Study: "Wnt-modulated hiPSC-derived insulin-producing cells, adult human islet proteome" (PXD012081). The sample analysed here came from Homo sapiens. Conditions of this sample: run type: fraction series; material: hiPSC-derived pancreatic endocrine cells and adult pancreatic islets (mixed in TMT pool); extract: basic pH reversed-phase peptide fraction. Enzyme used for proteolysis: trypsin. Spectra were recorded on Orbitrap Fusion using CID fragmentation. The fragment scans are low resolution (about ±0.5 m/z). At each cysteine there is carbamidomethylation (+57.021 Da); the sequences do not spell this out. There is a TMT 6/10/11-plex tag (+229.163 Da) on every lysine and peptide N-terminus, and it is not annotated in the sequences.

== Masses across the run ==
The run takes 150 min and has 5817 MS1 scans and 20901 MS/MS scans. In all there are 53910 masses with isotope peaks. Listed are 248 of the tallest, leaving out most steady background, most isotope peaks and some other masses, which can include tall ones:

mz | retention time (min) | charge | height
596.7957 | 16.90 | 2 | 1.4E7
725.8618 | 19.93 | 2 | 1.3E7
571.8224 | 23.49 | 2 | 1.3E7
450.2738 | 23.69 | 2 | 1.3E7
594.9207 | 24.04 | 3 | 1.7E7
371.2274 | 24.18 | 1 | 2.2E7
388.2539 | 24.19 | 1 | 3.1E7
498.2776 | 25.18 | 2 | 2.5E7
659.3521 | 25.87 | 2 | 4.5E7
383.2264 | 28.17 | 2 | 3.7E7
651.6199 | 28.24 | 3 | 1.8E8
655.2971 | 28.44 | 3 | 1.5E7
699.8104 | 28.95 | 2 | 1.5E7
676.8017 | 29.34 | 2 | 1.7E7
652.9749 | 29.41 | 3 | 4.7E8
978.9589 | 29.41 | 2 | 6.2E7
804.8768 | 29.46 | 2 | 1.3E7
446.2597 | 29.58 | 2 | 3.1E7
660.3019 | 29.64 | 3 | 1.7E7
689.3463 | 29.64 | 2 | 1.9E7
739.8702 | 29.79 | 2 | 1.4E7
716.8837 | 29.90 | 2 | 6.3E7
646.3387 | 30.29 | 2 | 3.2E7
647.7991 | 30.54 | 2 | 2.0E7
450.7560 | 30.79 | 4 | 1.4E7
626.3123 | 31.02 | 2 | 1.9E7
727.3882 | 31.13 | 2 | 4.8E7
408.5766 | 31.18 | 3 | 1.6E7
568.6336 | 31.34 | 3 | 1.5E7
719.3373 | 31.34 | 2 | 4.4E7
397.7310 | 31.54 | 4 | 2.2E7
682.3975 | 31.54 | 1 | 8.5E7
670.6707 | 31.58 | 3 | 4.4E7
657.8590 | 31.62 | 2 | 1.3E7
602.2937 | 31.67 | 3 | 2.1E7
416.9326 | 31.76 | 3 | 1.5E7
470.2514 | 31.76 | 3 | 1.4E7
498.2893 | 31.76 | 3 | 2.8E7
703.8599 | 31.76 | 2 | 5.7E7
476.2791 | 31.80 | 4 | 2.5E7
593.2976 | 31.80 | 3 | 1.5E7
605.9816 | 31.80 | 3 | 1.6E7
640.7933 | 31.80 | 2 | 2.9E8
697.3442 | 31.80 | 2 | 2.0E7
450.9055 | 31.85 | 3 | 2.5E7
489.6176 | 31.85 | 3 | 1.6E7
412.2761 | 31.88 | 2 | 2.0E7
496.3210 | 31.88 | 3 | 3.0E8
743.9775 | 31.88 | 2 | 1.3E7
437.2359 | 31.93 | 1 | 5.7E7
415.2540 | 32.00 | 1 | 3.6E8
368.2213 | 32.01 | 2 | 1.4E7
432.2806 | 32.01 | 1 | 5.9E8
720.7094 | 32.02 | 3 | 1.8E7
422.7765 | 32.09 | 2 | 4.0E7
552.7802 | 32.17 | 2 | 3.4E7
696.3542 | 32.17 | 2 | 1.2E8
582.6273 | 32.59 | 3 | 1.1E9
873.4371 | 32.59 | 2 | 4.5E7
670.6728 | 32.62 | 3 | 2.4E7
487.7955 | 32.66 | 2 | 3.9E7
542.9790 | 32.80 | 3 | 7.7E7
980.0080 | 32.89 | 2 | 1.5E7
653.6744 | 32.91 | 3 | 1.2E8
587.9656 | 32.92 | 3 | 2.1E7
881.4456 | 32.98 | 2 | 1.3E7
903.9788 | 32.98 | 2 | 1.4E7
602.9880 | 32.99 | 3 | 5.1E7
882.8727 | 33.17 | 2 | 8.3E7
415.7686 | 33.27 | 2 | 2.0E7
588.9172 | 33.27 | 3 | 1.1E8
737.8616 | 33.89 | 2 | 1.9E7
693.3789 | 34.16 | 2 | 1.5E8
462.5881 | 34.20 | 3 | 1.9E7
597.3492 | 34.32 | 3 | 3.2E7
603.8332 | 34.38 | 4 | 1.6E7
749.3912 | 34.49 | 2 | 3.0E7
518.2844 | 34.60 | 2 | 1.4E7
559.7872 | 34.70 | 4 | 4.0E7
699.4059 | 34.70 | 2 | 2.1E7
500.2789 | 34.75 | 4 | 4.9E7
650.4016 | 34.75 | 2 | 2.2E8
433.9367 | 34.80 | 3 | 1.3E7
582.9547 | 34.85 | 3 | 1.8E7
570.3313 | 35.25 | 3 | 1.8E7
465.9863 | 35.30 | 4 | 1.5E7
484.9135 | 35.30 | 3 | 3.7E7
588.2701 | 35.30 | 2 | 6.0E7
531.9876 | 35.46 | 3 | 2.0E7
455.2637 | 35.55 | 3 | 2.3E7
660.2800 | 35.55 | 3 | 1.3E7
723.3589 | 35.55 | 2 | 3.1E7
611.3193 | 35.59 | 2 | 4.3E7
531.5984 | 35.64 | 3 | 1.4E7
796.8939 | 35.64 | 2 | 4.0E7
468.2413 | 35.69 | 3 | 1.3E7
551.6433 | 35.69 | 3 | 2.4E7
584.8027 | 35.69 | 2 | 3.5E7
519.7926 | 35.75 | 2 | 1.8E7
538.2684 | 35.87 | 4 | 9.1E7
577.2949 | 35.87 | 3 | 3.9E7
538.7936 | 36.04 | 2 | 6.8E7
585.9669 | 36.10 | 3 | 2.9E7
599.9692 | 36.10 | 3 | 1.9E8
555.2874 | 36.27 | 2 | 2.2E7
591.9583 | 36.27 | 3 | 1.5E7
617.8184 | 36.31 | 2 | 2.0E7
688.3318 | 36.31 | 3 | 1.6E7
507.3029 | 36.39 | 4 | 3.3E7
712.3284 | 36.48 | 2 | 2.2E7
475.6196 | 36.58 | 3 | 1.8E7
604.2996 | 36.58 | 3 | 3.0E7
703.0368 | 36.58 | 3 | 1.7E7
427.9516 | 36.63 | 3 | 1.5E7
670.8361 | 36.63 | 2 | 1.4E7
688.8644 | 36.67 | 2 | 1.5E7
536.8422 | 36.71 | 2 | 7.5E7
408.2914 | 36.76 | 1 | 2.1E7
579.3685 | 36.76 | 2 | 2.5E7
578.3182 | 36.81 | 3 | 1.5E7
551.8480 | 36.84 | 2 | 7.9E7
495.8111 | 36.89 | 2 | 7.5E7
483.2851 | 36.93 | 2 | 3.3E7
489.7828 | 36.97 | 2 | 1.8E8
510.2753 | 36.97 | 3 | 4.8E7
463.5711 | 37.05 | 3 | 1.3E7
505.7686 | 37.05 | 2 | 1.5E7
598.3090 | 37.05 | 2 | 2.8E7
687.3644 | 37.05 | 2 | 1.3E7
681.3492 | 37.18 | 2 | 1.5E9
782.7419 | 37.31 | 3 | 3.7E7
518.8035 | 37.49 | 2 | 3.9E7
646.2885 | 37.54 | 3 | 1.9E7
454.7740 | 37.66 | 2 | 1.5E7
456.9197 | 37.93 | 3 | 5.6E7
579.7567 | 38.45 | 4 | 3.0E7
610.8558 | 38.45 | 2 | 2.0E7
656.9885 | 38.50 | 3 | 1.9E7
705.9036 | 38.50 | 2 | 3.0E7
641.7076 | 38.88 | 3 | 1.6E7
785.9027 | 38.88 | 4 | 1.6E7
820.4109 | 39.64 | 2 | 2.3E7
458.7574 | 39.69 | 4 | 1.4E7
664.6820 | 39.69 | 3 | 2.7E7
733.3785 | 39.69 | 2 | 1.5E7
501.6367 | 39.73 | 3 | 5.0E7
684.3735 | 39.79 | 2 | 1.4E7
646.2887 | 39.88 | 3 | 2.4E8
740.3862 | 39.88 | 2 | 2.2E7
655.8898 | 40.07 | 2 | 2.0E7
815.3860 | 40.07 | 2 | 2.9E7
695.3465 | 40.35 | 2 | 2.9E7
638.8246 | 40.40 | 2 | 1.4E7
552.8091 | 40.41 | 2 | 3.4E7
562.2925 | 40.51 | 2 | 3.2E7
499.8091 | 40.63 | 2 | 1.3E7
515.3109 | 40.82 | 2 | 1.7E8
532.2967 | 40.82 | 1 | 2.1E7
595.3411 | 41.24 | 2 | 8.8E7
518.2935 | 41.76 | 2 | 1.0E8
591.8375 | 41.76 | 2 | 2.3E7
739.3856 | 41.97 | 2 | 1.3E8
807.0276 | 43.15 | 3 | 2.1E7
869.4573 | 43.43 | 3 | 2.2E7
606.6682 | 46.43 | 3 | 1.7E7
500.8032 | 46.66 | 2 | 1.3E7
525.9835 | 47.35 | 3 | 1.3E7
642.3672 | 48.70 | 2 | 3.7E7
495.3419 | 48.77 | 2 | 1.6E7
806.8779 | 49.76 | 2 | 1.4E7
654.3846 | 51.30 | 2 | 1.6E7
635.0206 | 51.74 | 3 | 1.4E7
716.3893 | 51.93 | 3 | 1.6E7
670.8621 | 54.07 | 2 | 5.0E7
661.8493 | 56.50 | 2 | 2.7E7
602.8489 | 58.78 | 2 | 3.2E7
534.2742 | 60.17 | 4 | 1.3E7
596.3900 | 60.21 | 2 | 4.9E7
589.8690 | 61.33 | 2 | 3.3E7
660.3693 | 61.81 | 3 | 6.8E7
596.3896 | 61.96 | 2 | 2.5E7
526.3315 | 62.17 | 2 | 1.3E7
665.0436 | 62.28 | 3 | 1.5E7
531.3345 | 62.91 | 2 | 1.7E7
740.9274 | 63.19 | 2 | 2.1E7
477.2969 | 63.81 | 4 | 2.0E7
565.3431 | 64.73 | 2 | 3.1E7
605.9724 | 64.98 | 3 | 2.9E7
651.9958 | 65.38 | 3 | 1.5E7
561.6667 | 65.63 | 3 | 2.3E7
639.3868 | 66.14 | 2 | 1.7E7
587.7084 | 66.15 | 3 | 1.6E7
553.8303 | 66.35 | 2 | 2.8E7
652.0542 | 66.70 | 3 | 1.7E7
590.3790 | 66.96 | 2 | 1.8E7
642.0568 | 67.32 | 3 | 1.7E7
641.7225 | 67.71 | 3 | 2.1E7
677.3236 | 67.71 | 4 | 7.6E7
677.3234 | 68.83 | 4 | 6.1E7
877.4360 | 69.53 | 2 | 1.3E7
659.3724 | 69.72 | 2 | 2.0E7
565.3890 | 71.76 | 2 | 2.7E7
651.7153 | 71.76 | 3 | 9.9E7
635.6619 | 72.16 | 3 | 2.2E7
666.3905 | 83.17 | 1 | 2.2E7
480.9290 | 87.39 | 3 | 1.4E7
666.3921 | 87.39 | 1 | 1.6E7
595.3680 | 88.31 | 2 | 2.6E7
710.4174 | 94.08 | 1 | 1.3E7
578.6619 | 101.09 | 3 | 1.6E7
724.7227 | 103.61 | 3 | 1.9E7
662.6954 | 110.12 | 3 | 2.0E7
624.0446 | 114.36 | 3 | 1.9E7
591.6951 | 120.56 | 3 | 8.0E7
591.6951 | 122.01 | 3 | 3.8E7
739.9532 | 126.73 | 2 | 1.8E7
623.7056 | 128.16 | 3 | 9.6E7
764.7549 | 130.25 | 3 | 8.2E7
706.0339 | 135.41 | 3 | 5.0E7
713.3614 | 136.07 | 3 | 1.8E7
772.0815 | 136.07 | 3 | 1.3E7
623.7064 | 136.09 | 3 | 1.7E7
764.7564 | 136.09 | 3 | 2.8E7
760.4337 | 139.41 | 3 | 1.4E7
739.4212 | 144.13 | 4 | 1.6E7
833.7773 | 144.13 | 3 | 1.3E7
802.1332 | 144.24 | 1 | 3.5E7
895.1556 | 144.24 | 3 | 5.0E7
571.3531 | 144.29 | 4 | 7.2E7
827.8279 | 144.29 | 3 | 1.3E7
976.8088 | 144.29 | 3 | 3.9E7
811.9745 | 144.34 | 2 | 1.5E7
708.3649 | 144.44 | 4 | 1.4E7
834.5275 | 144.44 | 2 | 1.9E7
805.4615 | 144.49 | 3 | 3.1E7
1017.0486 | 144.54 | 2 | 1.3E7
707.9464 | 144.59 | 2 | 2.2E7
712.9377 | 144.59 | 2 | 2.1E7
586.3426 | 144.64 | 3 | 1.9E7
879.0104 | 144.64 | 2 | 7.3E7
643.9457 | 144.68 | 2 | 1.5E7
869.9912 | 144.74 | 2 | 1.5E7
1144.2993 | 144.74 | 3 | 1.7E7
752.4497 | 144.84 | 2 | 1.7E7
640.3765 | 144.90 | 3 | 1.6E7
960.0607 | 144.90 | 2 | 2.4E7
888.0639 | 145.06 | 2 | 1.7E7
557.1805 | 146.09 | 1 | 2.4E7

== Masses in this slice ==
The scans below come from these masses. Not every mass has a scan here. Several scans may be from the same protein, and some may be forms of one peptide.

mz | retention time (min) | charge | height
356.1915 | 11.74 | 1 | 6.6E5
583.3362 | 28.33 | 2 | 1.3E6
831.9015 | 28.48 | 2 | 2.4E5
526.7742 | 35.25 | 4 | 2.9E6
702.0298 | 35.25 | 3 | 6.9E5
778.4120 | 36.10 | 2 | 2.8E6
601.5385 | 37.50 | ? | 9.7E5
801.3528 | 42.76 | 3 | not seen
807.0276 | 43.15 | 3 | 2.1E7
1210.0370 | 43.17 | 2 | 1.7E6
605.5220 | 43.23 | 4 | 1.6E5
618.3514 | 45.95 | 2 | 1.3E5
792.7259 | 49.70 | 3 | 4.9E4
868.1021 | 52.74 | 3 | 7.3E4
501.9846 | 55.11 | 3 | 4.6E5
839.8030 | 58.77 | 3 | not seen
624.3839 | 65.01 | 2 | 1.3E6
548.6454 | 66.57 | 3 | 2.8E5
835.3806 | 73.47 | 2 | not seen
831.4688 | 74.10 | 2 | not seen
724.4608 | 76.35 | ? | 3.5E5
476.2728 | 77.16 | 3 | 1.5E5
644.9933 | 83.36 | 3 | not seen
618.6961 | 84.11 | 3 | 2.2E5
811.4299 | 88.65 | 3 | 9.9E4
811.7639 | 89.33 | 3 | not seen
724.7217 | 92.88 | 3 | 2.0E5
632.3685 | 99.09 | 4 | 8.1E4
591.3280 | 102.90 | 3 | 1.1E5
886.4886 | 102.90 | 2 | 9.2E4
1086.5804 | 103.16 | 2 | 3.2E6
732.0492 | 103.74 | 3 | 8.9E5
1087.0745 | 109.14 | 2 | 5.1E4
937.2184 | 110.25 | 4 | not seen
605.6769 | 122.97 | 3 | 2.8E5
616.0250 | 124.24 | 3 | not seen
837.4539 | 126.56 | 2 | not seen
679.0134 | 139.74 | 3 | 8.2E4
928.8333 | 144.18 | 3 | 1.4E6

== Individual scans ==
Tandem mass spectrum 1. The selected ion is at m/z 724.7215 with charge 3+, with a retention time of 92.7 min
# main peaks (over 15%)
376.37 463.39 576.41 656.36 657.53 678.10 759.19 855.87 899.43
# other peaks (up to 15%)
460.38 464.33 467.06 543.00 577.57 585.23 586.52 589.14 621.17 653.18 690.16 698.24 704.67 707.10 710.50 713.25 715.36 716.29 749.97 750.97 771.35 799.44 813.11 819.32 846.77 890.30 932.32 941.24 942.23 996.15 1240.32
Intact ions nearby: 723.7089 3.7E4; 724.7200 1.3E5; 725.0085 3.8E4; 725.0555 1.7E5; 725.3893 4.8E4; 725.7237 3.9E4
Candidates, best first: {"TEPVPDQDELDQLSK": "firm, 99%"}
Protein: Carboxypeptidase A1 (CPA1, P15085)
Fragment ions:
376.37: y(1)
460.38: b(2)
463.39: y(2)
464.33: y(2) isotope
467.06: y(6)(2+)
576.41: y(3)
577.57: y(3) isotope
589.14: y(8)(2+)
621.17: b(9)(2+)
653.18: y(9)(2+)
656.36: b(4)
657.53: b(4) isotope
704.67: y(4)
710.50: y(10)(2+)
749.97: y(11)-18(2+)
759.19: y(11)(2+)
819.32: y(5)
846.77: b(13)-18(2+)
855.87: b(13)(2+)
899.43: b(14)(2+)

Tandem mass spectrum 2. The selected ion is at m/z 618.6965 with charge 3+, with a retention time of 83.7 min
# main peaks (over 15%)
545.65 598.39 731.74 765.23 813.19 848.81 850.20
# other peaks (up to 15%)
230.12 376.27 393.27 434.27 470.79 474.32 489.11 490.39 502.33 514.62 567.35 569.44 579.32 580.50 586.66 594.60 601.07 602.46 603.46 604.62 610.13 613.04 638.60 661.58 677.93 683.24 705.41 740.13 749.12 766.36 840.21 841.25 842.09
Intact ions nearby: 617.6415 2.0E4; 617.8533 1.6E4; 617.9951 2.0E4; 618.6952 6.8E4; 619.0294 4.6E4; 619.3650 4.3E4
Candidates, best first: {"YWADIKENK": "firm, 99%"}
Protein: Nuclear receptor-binding protein (NRBP1, Q9UHY1)
Fragment ions:
376.27: y(1)
393.27: b(1)
490.39: y(2)
545.65: y(5)(2+)
579.32: b(2)
638.60: y(7)(2+)
731.74: y(8)(2+)
740.13: b(8)(2+)
765.23: b(4)
766.36: b(4) isotope

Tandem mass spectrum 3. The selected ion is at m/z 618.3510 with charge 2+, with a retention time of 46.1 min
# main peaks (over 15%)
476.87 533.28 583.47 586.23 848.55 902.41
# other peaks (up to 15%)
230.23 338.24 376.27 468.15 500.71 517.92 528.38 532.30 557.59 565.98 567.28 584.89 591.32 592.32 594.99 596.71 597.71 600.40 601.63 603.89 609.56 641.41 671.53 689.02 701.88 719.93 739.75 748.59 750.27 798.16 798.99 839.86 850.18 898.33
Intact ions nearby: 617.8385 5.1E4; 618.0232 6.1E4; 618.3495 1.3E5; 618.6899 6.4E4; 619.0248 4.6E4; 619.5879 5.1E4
Candidates, best first: {"GQILQEYR": "good, 90%"}
Protein: RNA polymerase II elongation factor ELL (ELL, P55199)
Fragment ions:
338.24: y(2)
528.38: b(3)
594.99: y(4)
641.41: b(4)
898.33: b(6)

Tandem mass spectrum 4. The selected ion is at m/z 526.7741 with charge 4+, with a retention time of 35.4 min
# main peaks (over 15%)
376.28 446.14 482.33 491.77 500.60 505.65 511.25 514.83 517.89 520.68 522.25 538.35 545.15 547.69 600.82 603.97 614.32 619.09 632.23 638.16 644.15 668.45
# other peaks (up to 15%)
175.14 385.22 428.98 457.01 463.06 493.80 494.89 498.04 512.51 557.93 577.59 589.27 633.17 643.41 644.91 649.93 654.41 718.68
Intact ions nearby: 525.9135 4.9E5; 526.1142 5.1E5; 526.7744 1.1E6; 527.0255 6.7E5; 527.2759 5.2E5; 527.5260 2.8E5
Candidates, best first: {"TEEEKMEHSVAAER": "firm, 99%"}
Protein: Acyl-coenzyme A thioesterase 11 (ACOT11, Q8WXI4)
Fragment ions:
175.14: y(1)
385.22: y(7)(2+)
446.14: y(4)
457.01: y(10)-18(3+)
463.06: y(10)(3+)
491.77: b(8)(3+)
520.68: b(9)(3+)
522.25: prec-18(4+)
538.35: b(5)(2+)
545.15: y(5)
589.27: b(3)
603.97: b(6)(2+)
632.23: y(6)
633.17: y(6) isotope
644.15: b(13)(3+)
668.45: b(7)(2+)

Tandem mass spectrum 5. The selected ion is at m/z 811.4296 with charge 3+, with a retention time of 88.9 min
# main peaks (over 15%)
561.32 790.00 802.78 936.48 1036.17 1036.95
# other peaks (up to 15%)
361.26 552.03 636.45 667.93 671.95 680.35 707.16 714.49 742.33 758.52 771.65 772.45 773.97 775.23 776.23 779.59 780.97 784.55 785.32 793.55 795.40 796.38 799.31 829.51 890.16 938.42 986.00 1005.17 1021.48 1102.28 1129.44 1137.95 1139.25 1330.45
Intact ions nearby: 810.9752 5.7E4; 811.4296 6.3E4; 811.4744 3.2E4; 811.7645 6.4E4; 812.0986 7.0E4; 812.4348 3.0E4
Candidates, best first: {"MPVSTKPVEDDVDVASER": "firm, 99%"}
Protein: ATP-binding cassette sub-family A member 2 (ABCA2, Q9BZC7)
Fragment ions:
361.26: b(1)
561.32: y(5)
714.49: b(9)(2+)
775.23: y(7)
829.51: b(11)(2+)
890.16: y(8)
936.48: b(13)(2+)
938.42: y(15)(2+)
986.00: b(14)(2+)
1005.17: y(9)
1021.48: b(15)(2+)
1036.17: y(17)(2+)
1129.44: b(17)(2+)
1330.45: y(12)

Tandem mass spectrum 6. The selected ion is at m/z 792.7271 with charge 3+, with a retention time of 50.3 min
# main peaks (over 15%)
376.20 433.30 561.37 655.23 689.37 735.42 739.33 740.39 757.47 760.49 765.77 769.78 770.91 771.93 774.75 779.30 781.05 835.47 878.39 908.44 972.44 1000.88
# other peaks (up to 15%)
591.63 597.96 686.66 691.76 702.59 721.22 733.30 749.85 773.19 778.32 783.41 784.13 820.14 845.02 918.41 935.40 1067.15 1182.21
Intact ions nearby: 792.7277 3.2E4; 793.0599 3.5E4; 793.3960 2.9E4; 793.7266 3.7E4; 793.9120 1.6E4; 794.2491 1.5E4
Candidates, best first: {"HGNIQVGCVDCSMQQGK": "firm, 99%"}
Protein: DmX-like protein 1 (DMXL1, Q9Y485)
Fragment ions:
376.20: y(1)
433.30: y(2)
561.37: y(3)
591.63: y(8)(2+)
597.96: b(9)(2+)
655.23: b(10)(2+)
689.37: y(4)
721.22: y(10)(2+)
735.42: b(11)(2+)
749.85: y(11)(2+)
769.78: b(12)-18(2+)
779.30: b(5)
835.47: b(13)-18(2+)
878.39: b(6)
908.44: b(14)(2+)
918.41: b(7)-17
935.40: b(7)
972.44: b(15)(2+)
1000.88: b(16)(2+)

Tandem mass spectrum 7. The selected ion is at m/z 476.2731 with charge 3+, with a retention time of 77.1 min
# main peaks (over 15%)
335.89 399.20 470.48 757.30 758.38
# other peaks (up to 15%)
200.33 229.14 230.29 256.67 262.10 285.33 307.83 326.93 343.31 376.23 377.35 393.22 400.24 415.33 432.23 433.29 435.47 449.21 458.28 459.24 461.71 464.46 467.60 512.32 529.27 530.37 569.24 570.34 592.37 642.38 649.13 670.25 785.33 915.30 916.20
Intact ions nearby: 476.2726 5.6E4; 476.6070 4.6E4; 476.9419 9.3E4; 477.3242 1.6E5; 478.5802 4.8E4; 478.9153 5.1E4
Candidates, best first: {"IWIDTGIHSR": "firm, 99%"}
Protein: Carboxypeptidase A1 (CPA1, P15085) (or a close relative)
Fragment ions:
262.10: y(2)
285.33: y(5)(2+)
335.89: y(6)(2+)
343.31: b(1)
393.22: y(7)(2+)
399.20: y(3)
400.24: y(3) isotope
458.28: b(6)(2+)
470.48: prec-18(3+)
512.32: y(4)
529.27: b(2)
569.24: y(5)
570.34: y(5) isotope
642.38: b(3)
670.25: y(6)
757.30: b(4)
758.38: b(4) isotope
785.33: y(7)

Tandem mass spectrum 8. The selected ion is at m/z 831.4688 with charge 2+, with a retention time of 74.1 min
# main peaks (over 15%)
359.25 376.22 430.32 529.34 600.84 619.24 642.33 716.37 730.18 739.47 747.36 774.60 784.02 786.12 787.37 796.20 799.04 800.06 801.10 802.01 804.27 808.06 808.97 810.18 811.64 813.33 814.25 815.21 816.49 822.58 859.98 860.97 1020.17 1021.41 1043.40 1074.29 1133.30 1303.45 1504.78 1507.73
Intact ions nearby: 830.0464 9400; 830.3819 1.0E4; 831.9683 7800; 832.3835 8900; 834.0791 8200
Candidates, best first: {"EAVICLQNEK": "firm, 99%"}
Protein: RB1-inducible coiled-coil protein 1 (RB1CC1, Q8TDY2)
Fragment ions:
359.25: b(1) or y(1)-17
376.22: y(1)
430.32: b(2)
529.34: b(3)
619.24: y(3)
642.33: b(4)
747.36: y(4)
822.58: prec-18(2+)
1020.17: y(6)
1043.40: b(7)
1133.30: y(7)
1303.45: y(9)

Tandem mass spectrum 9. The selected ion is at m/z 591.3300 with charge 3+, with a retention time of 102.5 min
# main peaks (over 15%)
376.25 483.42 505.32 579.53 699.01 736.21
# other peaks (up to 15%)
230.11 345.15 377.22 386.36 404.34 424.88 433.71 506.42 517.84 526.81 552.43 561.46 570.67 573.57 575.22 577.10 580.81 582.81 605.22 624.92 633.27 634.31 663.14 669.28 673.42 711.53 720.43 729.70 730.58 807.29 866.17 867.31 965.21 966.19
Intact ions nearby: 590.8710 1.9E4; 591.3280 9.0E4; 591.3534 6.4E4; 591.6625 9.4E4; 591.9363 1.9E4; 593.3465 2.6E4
Candidates, best first: {"VTFMSAVSSQEK": "firm, 99%"}
Protein: Leucyl-cystinyl aminopeptidase (LNPEP, Q9UIQ6)
Fragment ions:
376.25: y(1)
377.22: y(1) isotope
424.88: b(6)-18(2+)
433.71: b(6)(2+)
483.42: b(7)(2+)
505.32: y(2)
526.81: b(8)(2+)
561.46: b(9)-18(2+)
577.10: b(3)
633.27: y(3)
663.14: y(10)-18(2+) or y(10)-17(2+)
699.01: b(11)(2+)
720.43: y(4)
807.29: y(5)

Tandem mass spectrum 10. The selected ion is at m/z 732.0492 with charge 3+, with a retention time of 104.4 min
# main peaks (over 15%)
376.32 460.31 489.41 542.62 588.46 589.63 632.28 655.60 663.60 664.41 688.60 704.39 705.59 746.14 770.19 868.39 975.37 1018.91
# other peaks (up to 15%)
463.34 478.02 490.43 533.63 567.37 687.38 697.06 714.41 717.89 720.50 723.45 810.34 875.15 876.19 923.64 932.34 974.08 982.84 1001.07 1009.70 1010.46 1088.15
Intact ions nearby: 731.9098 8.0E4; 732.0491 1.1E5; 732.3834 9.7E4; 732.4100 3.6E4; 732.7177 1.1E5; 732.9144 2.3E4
Against scan 1, the neutral mass is about 21.98 Da heavier. Recurring here: that scan's b(2), y(1), y(2) and y(4). Moved by the same mass, divided by the ion's charge: scan 1's b(9)(2+) to 632.28, y(11)(2+) to 770.19.
Candidates, best first: {"TEPVPDQDELDQLSK and a sodium ion in place of a proton (+21.982 Da), position not fixed by the fragments": "good, 90%"}
Protein: Carboxypeptidase A1 (CPA1, P15085)
Fragment ions:
376.32: y(1)
460.31: b(2)
463.34: y(2)
567.37: b(8)(2+)
632.28: b(9)(2+)
687.38: y(4)-17
688.60: b(10)(2+)
704.39: y(4)
746.14: b(11)(2+)
770.19: y(11)(2+)
810.34: b(12)(2+) or y(12)-18(2+)
868.39: y(13)(2+)
923.64: y(14)-18(2+)

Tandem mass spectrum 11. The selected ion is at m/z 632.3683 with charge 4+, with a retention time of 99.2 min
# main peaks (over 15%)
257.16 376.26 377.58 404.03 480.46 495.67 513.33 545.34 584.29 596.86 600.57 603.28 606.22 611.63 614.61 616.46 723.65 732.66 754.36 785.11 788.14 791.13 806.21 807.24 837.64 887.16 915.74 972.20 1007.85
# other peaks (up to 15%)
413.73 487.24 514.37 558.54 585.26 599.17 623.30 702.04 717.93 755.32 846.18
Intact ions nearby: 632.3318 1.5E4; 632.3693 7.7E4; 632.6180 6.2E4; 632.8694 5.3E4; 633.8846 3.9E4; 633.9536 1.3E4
Candidates, best first: {"GTSQENIEKEVVGIAHK": "firm, 99%"}
Protein: Phytanoyl-CoA dioxygenase, peroxisomal (PHYH, O14832)
Fragment ions:
257.16: y(2)(2+)
376.26: y(1)
480.46: y(9)(3+) or b(7)(2+)
513.33: y(2)
514.37: y(2) isotope
584.29: y(3)
599.17: y(12)(3+)
603.28: b(4)
717.93: b(16)(3+)
723.65: b(9)(2+)
754.36: y(5)
755.32: y(5) isotope
788.14: b(10)(2+)
837.64: b(11)(2+)
887.16: b(12)(2+)
915.74: b(13)(2+)
972.20: b(14)(2+)
1007.85: b(15)(2+)

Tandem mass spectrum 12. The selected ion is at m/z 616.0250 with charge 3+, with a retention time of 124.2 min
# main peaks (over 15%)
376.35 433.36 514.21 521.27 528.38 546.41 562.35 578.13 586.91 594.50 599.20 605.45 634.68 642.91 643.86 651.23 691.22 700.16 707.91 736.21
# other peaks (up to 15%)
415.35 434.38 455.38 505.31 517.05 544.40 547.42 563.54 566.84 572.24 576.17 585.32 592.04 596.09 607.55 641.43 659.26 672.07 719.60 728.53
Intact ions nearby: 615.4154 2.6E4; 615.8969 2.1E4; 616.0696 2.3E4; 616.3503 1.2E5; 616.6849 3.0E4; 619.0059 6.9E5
Candidates, best first: {"TLPVSSLVEEGEK": "good, 90%"}
Protein: DmX-like protein 1 (DMXL1, Q9Y485)
Fragment ions:
376.35: y(1)
505.31: y(2)
514.21: b(8)(2+)
517.05: y(7)(2+)
544.40: y(3)-18
562.35: y(3)
642.91: b(10)(2+)
691.22: y(4)
736.21: b(12)(2+)

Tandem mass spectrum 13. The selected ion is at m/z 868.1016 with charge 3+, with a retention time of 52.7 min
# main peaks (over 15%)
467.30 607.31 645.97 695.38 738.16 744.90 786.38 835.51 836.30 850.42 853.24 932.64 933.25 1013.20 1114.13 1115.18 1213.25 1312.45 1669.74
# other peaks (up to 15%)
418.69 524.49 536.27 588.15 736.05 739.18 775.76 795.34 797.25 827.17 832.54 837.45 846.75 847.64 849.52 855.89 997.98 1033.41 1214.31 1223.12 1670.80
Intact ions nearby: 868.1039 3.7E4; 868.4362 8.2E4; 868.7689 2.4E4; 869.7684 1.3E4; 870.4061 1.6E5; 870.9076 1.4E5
Candidates, best first: {"KGSSN[Deamidated]NQDVVTCDMACK": "fair, 70%", "KGSSNN[Deamidated]QDVVTCDMACK": "speculative, 25%"}
Localization is not certain.
Protein: Transmembrane protein 214 (TMEM214, Q6NUQ4)
Fragment ions (top candidate):
467.30: b(5)(2+)
524.49: b(6)(2+)
536.27: y(2)
588.15: b(7)(2+)
607.31: y(3) or y(8)(2+)
645.97: b(8)(2+)
695.38: b(9)(2+)
738.16: y(4)
739.18: y(4) isotope
744.90: b(10)(2+)
786.38: b(11)-18(2+)
795.34: b(11)(2+)
835.51: y(12)(2+)
836.30: y(5)-17
837.45: y(5)-17 isotope
853.24: y(5)
932.64: b(13)(2+)
997.98: b(14)(2+)
1013.20: y(6)
1114.13: y(7) or b(16)(2+)
1213.25: y(8)
1214.31: y(8) isotope
1312.45: y(9)
1669.74: y(12)
1670.80: y(12) isotope

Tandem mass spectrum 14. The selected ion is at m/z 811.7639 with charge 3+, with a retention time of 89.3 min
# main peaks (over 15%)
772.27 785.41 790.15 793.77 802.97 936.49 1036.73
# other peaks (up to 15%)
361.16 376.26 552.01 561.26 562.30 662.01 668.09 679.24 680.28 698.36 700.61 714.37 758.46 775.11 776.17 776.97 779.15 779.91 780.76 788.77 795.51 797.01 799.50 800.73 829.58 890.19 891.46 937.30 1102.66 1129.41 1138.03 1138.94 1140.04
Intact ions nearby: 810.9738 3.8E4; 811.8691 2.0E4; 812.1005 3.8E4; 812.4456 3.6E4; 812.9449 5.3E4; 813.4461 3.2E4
Candidates, best first: {"MPVSTKPVEDDVDVASER with an M+1 precursor": "good, 90%"}
Protein: ATP-binding cassette sub-family A member 2 (ABCA2, Q9BZC7)
Fragment ions:
361.16: b(1)
552.01: b(6)(2+)
561.26: y(5)
562.30: y(5) isotope
714.37: b(9)(2+)
758.46: y(7)-17
772.27: b(10)(2+)
829.58: b(11)(2+)
890.19: y(8)
936.49: b(13)(2+)
1036.73: y(17)(2+)
1102.66: b(6)
1129.41: b(17)(2+)

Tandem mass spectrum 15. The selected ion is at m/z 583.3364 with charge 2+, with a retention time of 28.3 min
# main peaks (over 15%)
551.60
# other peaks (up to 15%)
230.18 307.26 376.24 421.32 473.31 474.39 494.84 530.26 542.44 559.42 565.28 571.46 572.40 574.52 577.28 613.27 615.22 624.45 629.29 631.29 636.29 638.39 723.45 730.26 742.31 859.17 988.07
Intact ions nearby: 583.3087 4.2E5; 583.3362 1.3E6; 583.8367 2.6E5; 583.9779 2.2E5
Candidates, best first: not identified

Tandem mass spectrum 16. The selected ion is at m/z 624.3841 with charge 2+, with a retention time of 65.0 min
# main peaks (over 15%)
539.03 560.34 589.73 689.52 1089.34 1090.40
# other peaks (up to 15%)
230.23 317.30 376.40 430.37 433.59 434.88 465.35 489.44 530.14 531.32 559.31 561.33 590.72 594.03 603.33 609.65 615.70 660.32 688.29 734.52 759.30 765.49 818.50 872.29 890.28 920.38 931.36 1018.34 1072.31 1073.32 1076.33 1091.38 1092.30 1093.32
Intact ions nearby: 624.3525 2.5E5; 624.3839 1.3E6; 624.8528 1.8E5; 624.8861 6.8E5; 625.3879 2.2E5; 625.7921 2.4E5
Candidates, best first: {"SLEEALK": "firm, 99%"}
Protein: Transmembrane protein 214 (TMEM214, Q6NUQ4)
Fragment ions:
317.30: b(1)
376.40: y(1)
430.37: b(2)
489.44: y(2)
559.31: b(3)
560.34: y(3)
561.33: y(3) isotope
615.70: prec-18(2+)
660.32: a(4)
688.29: b(4)
689.52: y(4)
759.30: b(5)
818.50: y(5)
872.29: b(6)
931.36: y(6)

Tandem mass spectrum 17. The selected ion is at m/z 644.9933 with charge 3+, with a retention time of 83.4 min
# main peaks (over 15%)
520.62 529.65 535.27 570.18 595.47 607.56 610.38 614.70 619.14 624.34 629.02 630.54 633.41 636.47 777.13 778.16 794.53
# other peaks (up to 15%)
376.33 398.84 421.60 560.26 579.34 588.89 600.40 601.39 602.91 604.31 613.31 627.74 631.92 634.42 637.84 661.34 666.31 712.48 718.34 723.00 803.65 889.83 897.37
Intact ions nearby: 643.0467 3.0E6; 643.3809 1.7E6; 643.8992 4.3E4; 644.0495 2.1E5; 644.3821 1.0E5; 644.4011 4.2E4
Candidates, best first: unidentified

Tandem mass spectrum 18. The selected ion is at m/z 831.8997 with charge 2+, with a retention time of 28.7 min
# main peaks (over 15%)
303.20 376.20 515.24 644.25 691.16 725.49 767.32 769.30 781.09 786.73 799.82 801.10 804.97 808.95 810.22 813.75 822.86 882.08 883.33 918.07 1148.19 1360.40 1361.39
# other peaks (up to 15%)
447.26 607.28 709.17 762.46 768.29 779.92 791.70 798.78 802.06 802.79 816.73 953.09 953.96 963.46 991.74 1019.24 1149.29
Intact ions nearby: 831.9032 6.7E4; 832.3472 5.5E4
Candidates, best first: {"TACENLTEPDQR": "firm, 99%"}
Protein: DNA topoisomerase 3-alpha (TOP3A, Q13472)
Fragment ions:
303.20: y(2) or a(1)
515.24: y(4)
644.25: y(5)
691.16: b(4)
804.97: b(5)
822.86: prec-18(2+)
918.07: b(6)
1019.24: b(7)
1148.19: b(8)
1149.29: b(8) isotope
1360.40: b(10)
1361.39: b(10) isotope

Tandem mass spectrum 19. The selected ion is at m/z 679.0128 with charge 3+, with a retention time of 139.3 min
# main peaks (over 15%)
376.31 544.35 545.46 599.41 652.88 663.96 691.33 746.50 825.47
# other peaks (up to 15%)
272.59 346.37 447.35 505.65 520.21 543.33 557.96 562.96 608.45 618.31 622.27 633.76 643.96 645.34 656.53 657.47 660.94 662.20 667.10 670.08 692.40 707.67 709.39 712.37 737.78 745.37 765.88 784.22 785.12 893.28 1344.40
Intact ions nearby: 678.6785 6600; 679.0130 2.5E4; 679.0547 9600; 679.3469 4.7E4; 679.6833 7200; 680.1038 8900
Candidates, best first: {"DFGYICETEFPAK": "firm, 99%"}
Protein: Transcription factor AP-2-beta (TFAP2B, Q92481)
Fragment ions:
346.37: y(4)(2+)
376.31: y(1)
447.35: y(2)
544.35: y(3)
545.46: y(3) isotope
557.96: b(7)(2+)
599.41: b(8)-18(2+)
608.45: b(8)(2+)
662.20: y(9)(2+)
663.96: b(9)-18(2+)
691.33: y(4)
692.40: y(4) isotope
712.37: b(4)
746.50: b(10)(2+)
825.47: b(5)

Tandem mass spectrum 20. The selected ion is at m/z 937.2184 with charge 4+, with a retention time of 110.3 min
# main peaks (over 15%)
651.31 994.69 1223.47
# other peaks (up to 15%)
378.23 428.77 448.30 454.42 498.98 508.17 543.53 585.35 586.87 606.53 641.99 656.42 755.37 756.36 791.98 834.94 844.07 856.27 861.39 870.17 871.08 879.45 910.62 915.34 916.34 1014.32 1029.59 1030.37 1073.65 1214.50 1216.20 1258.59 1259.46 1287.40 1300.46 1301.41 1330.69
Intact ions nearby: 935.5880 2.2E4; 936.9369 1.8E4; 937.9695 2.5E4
Candidates, best first: {"QGAVAVTSAASGAPTTSAPAPSSSASSGPNQCVICLR with an M+1 precursor": "good, 90%"}
Protein: Sal-like protein 2 (SALL2, Q9Y467)
Fragment ions:
448.30: y(3)
543.53: b(10)(2+)
585.35: b(4)
651.31: b(13)(2+)
656.42: b(5)
755.37: b(6)
756.36: b(6) isotope
879.45: b(18)(2+)
910.62: y(17)(2+)
994.69: y(19)(2+)
1030.37: y(20)(2+)
1073.65: y(21)(2+)
1223.47: y(24)(2+)
1258.59: y(25)(2+)
1287.40: y(26)(2+)
1300.46: b(13)
1301.41: b(13) isotope
1330.69: y(27)(2+)

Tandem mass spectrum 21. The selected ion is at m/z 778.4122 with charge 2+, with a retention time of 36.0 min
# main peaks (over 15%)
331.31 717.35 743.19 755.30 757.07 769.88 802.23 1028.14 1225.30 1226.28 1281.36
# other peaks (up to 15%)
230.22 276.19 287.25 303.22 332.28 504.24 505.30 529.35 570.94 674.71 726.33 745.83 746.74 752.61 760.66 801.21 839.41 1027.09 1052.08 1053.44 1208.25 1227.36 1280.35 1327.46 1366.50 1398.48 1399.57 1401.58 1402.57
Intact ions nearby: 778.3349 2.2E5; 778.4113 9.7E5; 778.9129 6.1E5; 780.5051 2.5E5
Candidates, best first: {"TPTPEPAEVETR": "good, 90%"}
Protein: Nuclear receptor-binding protein (NRBP1, Q9UHY1)
Fragment ions:
276.19: y(2)
303.22: a(1)
331.31: b(1)
504.24: y(4)
529.35: b(3)
755.30: b(5)
801.21: y(7)
1225.30: y(11)
1280.35: b(10)

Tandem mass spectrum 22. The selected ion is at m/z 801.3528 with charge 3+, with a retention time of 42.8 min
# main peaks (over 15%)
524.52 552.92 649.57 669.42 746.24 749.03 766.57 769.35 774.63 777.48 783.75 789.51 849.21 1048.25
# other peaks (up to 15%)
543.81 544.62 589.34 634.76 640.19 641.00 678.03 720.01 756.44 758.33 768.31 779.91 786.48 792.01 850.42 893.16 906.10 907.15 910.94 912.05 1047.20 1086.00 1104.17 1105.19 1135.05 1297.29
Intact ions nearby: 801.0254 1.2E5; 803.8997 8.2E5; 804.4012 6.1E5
Candidates, best first: no peptide assigned

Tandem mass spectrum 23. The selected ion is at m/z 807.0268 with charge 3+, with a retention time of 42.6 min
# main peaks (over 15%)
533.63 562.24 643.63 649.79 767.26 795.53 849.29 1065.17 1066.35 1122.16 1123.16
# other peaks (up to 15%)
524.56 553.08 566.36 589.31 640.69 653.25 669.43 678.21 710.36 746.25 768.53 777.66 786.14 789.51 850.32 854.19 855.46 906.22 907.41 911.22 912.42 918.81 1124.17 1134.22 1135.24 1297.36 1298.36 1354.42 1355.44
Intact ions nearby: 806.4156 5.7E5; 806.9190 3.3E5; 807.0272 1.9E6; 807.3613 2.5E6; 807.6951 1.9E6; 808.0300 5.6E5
Candidates, best first: {"NMGGPYGGGNYGPGGSGGSGGYGGR": "firm, 99%"}
Protein: Heterogeneous nuclear ribonucleoproteins A2/B1 (HNRNPA2B1, P22626)
Fragment ions:
533.63: y(13)(2+)
562.24: y(14)(2+)
589.31: b(4)
643.63: y(15)(2+)
653.25: y(7)
678.21: b(12)(2+)
710.36: y(8)
767.26: y(9)
786.14: y(19)(2+)
849.29: b(6)
850.32: b(6) isotope
854.19: y(10)
855.46: b(17)(2+)
906.22: b(7)
911.22: y(11)
1065.17: y(13)
1066.35: b(22)(2+)
1122.16: y(14)
1134.22: b(10)
1135.24: b(10) isotope
1297.36: b(11)
1298.36: b(11) isotope
1354.42: b(12)
1355.44: b(12) isotope

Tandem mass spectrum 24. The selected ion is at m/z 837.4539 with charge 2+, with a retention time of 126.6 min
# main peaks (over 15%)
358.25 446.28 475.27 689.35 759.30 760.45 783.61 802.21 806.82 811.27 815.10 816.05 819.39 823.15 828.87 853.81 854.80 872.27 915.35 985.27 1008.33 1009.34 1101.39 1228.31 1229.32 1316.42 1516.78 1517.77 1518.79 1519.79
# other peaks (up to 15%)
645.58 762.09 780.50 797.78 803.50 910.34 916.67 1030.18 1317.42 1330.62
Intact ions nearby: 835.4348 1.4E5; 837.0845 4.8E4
Candidates, best first: {"QNTADILQDLTGR": "firm, 99%"}
Protein: Phospholipid-transporting ATPase ABCA1 (ABCA1, O95477)
Fragment ions:
358.25: b(1)
446.28: y(4)
689.35: y(6)
759.30: b(5)
760.45: b(5) isotope
802.21: y(7)
872.27: b(6)
915.35: y(8)
985.27: b(7)
1030.18: y(9)
1101.39: y(10)
1228.31: b(9)
1229.32: b(9) isotope
1316.42: y(12)
1317.42: y(12) isotope

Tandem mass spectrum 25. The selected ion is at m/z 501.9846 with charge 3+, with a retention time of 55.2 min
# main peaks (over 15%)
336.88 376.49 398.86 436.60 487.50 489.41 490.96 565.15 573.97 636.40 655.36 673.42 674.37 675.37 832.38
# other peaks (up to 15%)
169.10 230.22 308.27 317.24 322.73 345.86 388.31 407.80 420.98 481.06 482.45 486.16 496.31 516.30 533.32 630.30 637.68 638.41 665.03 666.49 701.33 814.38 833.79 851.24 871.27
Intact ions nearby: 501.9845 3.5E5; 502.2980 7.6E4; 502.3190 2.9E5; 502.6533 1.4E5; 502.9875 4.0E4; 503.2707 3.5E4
Candidates, best first: {"GTQRPVFLK": "firm, 99%"}
Protein: Cation-independent mannose-6-phosphate receptor (IGF2R, P11717)
Fragment ions:
336.88: b(4)(2+)
376.49: y(1) or b(5)-18(2+)
388.31: b(2)
489.41: y(2)
496.31: prec-18(3+)
516.30: b(3)
565.15: b(8)(2+)
636.40: y(3)
832.38: y(5)

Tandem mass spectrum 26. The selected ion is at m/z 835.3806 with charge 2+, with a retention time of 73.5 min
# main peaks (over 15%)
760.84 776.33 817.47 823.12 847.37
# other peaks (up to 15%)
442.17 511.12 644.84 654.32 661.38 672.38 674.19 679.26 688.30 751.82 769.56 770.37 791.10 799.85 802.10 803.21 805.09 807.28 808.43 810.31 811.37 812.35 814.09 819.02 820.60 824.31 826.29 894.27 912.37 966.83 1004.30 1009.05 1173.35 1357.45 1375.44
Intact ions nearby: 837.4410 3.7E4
Candidates, best first: {"GGGPYDAPGGDDSYI": "good, 90%"}
Protein: Cadherin-related family member 5 (CDHR5, Q9HBB8)
Fragment ions:
661.38: b(5)
776.33: b(6)
823.12: y(8)
824.31: y(8) isotope
826.29: prec-18(2+)
847.37: b(7)
894.27: y(9)
1173.35: b(11)
1357.45: b(13)-18
1375.44: b(13)

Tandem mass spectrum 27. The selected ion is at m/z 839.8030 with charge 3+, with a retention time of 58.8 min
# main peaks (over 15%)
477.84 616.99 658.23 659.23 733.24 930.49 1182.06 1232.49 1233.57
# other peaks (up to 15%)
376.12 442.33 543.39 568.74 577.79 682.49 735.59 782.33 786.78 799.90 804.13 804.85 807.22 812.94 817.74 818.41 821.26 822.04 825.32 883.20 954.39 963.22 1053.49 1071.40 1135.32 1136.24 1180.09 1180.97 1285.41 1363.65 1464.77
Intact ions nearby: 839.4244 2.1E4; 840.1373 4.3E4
Candidates, best first: {"QNADPQAVTMPATETKK": "firm, 99%"}
Protein: Melanoma-associated antigen D2 (MAGED2, Q9UNF1)
Fragment ions:
376.12: y(1)
477.84: b(7)(2+)
568.74: b(9)-18(2+) or y(6)(2+)
577.79: b(9)(2+)
616.99: y(7)(2+)
658.23: b(4)
659.23: b(4) isotope
733.24: y(2)
782.33: y(10)(2+)
817.74: y(11)(2+)
883.20: b(6)
930.49: y(13)(2+)
954.39: b(7)
963.22: y(4)
1053.49: b(8)
1071.40: b(16)(2+) or y(16)-18(2+)
1135.32: y(6)
1136.24: b(9)-18
1232.49: y(7)
1233.57: y(7) isotope
1285.41: b(10)
1363.65: y(8)
1464.77: y(9)

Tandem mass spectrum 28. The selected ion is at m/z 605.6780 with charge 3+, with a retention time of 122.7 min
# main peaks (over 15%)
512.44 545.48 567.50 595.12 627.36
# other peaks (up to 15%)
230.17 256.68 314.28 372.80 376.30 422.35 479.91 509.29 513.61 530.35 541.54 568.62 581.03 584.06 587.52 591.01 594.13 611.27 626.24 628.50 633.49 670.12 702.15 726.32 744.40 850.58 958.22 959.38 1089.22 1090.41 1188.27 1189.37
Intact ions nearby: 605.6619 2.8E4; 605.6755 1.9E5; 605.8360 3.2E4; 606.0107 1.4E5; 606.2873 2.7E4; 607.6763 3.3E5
Candidates, best first: {"SGDAAIVDMVPGKP": "good, 90%"}
Protein: Elongation factor 1-alpha 1 (EEF1A1, P68104) (or a close relative)
Fragment ions:
314.28: y(4)(2+)
422.35: b(7)(2+)
479.91: b(8)(2+)
545.48: b(9)(2+)
595.12: b(10)(2+)
627.36: y(4)
628.50: y(4) isotope
850.58: b(13)(2+)
958.22: b(8)
959.38: b(8) isotope
1089.22: b(9)
1090.41: b(9) isotope
1188.27: b(10)
1189.37: b(10) isotope

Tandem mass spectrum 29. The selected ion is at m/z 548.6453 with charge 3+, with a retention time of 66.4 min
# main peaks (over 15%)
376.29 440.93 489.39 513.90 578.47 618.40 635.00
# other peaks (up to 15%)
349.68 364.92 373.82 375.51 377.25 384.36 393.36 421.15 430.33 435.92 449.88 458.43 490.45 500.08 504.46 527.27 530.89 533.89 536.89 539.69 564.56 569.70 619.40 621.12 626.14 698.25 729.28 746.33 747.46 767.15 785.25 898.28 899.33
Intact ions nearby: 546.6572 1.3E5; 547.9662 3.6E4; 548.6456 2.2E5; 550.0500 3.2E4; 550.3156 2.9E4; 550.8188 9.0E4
Candidates, best first: {"HMEASLQELK": "firm, 99%"}
Protein: Insulin-like growth factor-binding protein 5 (IGFBP5, P24593)
Fragment ions:
376.29: y(1)
377.25: y(1) isotope
384.36: b(5)-18(2+)
393.36: b(5)(2+)
430.33: y(5)(2+)
440.93: b(6)-18(2+)
449.88: b(6)(2+)
489.39: y(2)
490.45: y(2) isotope
513.90: b(7)(2+)
578.47: b(8)(2+)
618.40: y(3)
619.40: y(3) isotope
635.00: b(9)(2+)
698.25: b(4)
746.33: y(4)
747.46: y(4) isotope
785.25: b(5)
898.28: b(6)
899.33: b(6) isotope

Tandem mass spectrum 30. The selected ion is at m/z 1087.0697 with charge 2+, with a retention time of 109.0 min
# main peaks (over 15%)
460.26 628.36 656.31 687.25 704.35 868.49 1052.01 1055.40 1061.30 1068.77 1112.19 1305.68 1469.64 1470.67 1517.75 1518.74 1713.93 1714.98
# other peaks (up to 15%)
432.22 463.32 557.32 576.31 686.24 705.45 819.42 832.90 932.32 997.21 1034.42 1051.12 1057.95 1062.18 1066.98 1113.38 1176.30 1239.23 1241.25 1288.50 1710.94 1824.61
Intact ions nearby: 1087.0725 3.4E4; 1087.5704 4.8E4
Against scan 1, the neutral mass is about 0.98 Da heavier. The peaks in common include scan 1's b(2), b(4), y(2), y(3), y(4) and y(5).
Candidates, best first: {"TEPVPDQ[Deamidated]DELDQLSK": "firm, 99%"}
Protein: Carboxypeptidase A1 (CPA1, P15085)
Fragment ions:
432.22: a(2)
460.26: b(2)
463.32: y(2)
557.32: b(3)
576.31: y(3)
628.36: a(4)
656.31: b(4)
687.25: y(4)-17
704.35: y(4)
705.45: y(4) isotope
819.42: y(5)
868.49: b(6)
932.32: y(6)
997.21: b(7)
1061.30: y(7)
1062.18: y(7) isotope
1176.30: y(8)
1288.50: y(9)-17
1305.68: y(9)
1469.64: b(11)
1470.67: b(11) isotope
1517.75: y(11)
1518.74: y(11) isotope
1710.94: b(13)
1713.93: y(13)
1714.98: y(13) isotope

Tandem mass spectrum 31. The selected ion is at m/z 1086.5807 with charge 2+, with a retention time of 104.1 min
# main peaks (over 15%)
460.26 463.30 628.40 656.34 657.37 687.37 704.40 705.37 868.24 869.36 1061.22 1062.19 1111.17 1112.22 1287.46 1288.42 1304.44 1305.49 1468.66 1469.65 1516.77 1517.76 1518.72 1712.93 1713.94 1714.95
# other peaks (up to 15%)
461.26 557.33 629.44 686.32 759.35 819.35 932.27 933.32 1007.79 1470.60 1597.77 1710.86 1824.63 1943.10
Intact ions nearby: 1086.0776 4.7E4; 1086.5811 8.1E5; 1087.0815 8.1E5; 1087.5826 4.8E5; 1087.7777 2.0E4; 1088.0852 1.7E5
Same neutral mass as scan 1, in a different charge state, but 11 min later. Recurring here: that scan's b(2), b(4), y(2), y(4), y(5) and y(11)(2+).
Candidates, best first: {"TEPVPDQDELDQLSK": "firm, 99%"}
Protein: Carboxypeptidase A1 (CPA1, P15085)
Fragment ions:
460.26: b(2)
461.26: b(2) isotope
463.30: y(2)
557.33: b(3)
628.40: a(4)
656.34: b(4)
657.37: b(4) isotope
686.32: y(4)-18
687.37: y(4)-17
704.40: y(4)
705.37: y(4) isotope
759.35: y(11)(2+)
819.35: y(5)
868.24: b(6)
1468.66: b(11)
1516.77: y(11)
1597.77: y(12)-18
1712.93: y(13)

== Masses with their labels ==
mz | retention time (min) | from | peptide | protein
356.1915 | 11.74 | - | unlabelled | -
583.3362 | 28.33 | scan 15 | unlabelled | -
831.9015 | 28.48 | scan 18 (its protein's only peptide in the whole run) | TACENLTEPDQR | TOP3A (rests on one peptide)
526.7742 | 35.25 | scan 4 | TEEEKMEHSVAAER | ACOT11
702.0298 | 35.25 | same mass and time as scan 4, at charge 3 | TEEEKMEHSVAAER | ACOT11
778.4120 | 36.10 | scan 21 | TPTPEPAEVETR | NRBP1
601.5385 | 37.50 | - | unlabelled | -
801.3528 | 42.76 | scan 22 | unlabelled | -
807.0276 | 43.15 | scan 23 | NMGGPYGGGNYGPGGSGGSGGYGGR | HNRNPA2B1
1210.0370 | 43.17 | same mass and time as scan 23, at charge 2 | NMGGPYGGGNYGPGGSGGSGGYGGR | HNRNPA2B1
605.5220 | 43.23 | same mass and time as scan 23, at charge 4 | NMGGPYGGGNYGPGGSGGSGGYGGR | HNRNPA2B1
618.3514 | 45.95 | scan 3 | GQILQEYR | ELL
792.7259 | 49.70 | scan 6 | HGNIQVGCVDCSMQQGK | DMXL1
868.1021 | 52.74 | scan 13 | KGSSN[Deamidated]NQDVVTCDMACK (site uncertain) | TMEM214
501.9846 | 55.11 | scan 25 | GTQRPVFLK | IGF2R
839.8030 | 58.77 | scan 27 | QNADPQAVTMPATETKK | MAGED2
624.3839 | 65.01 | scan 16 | SLEEALK | TMEM214
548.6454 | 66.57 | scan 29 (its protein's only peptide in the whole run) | HMEASLQELK | IGFBP5 (rests on one peptide)
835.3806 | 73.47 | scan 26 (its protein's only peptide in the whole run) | GGGPYDAPGGDDSYI | CDHR5 (rests on one peptide)
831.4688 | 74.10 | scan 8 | EAVICLQNEK | RB1CC1
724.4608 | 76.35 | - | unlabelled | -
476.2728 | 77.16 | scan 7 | IWIDTGIHSR | CPA1 (or a close relative)
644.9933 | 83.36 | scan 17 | unlabelled | -
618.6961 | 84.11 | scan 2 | YWADIKENK | NRBP1
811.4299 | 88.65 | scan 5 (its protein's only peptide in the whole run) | MPVSTKPVEDDVDVASER | ABCA2 (rests on one peptide)
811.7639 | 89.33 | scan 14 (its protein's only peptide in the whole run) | MPVSTKPVEDDVDVASER with an M+1 precursor | ABCA2 (rests on one peptide)
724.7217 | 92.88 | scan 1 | TEPVPDQDELDQLSK | CPA1
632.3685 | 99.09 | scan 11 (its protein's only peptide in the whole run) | GTSQENIEKEVVGIAHK | PHYH (rests on one peptide)
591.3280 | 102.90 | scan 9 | VTFMSAVSSQEK | LNPEP
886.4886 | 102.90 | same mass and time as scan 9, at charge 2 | VTFMSAVSSQEK | LNPEP
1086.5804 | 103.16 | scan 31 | TEPVPDQDELDQLSK | CPA1
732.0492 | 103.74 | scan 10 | TEPVPDQDELDQLSK plus a sodium ion in place of a proton (+21.982 Da), site not determined | CPA1
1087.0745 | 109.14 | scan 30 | TEPVPDQ[Deamidated]DELDQLSK | CPA1
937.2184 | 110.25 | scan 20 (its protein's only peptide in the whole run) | QGAVAVTSAASGAPTTSAPAPSSSASSGPNQCVICLR with an M+1 precursor | SALL2 (rests on one peptide)
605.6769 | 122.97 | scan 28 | SGDAAIVDMVPGKP | EEF1A1 (or a close relative)
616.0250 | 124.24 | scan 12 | TLPVSSLVEEGEK | DMXL1
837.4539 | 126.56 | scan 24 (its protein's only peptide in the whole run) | QNTADILQDLTGR | ABCA1 (rests on one peptide)
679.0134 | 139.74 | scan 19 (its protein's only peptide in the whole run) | DFGYICETEFPAK | TFAP2B (rests on one peptide)
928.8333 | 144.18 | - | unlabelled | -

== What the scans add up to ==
- Scans 1, 7, 10, 30 and 31: 2 peptides of Carboxypeptidase A1 (CPA1, P15085). These scans cover residues 172-181 and 320-334 of its 419 residues. 1 of the peptides could also come from a close relative.
- Scans 2 and 21: 2 peptides of Nuclear receptor-binding protein (NRBP1, Q9UHY1). These scans cover residues 135-143 and 431-442 of its 535 residues.
- Scans 6 and 12: 2 peptides of DmX-like protein 1 (DMXL1, Q9Y485). These scans cover residues 55-71 and 2376-2388 of its 3027 residues.
- Scans 13 and 16: 2 peptides of Transmembrane protein 214 (TMEM214, Q6NUQ4). These scans cover residues 110-116 and 453-469 of its 689 residues.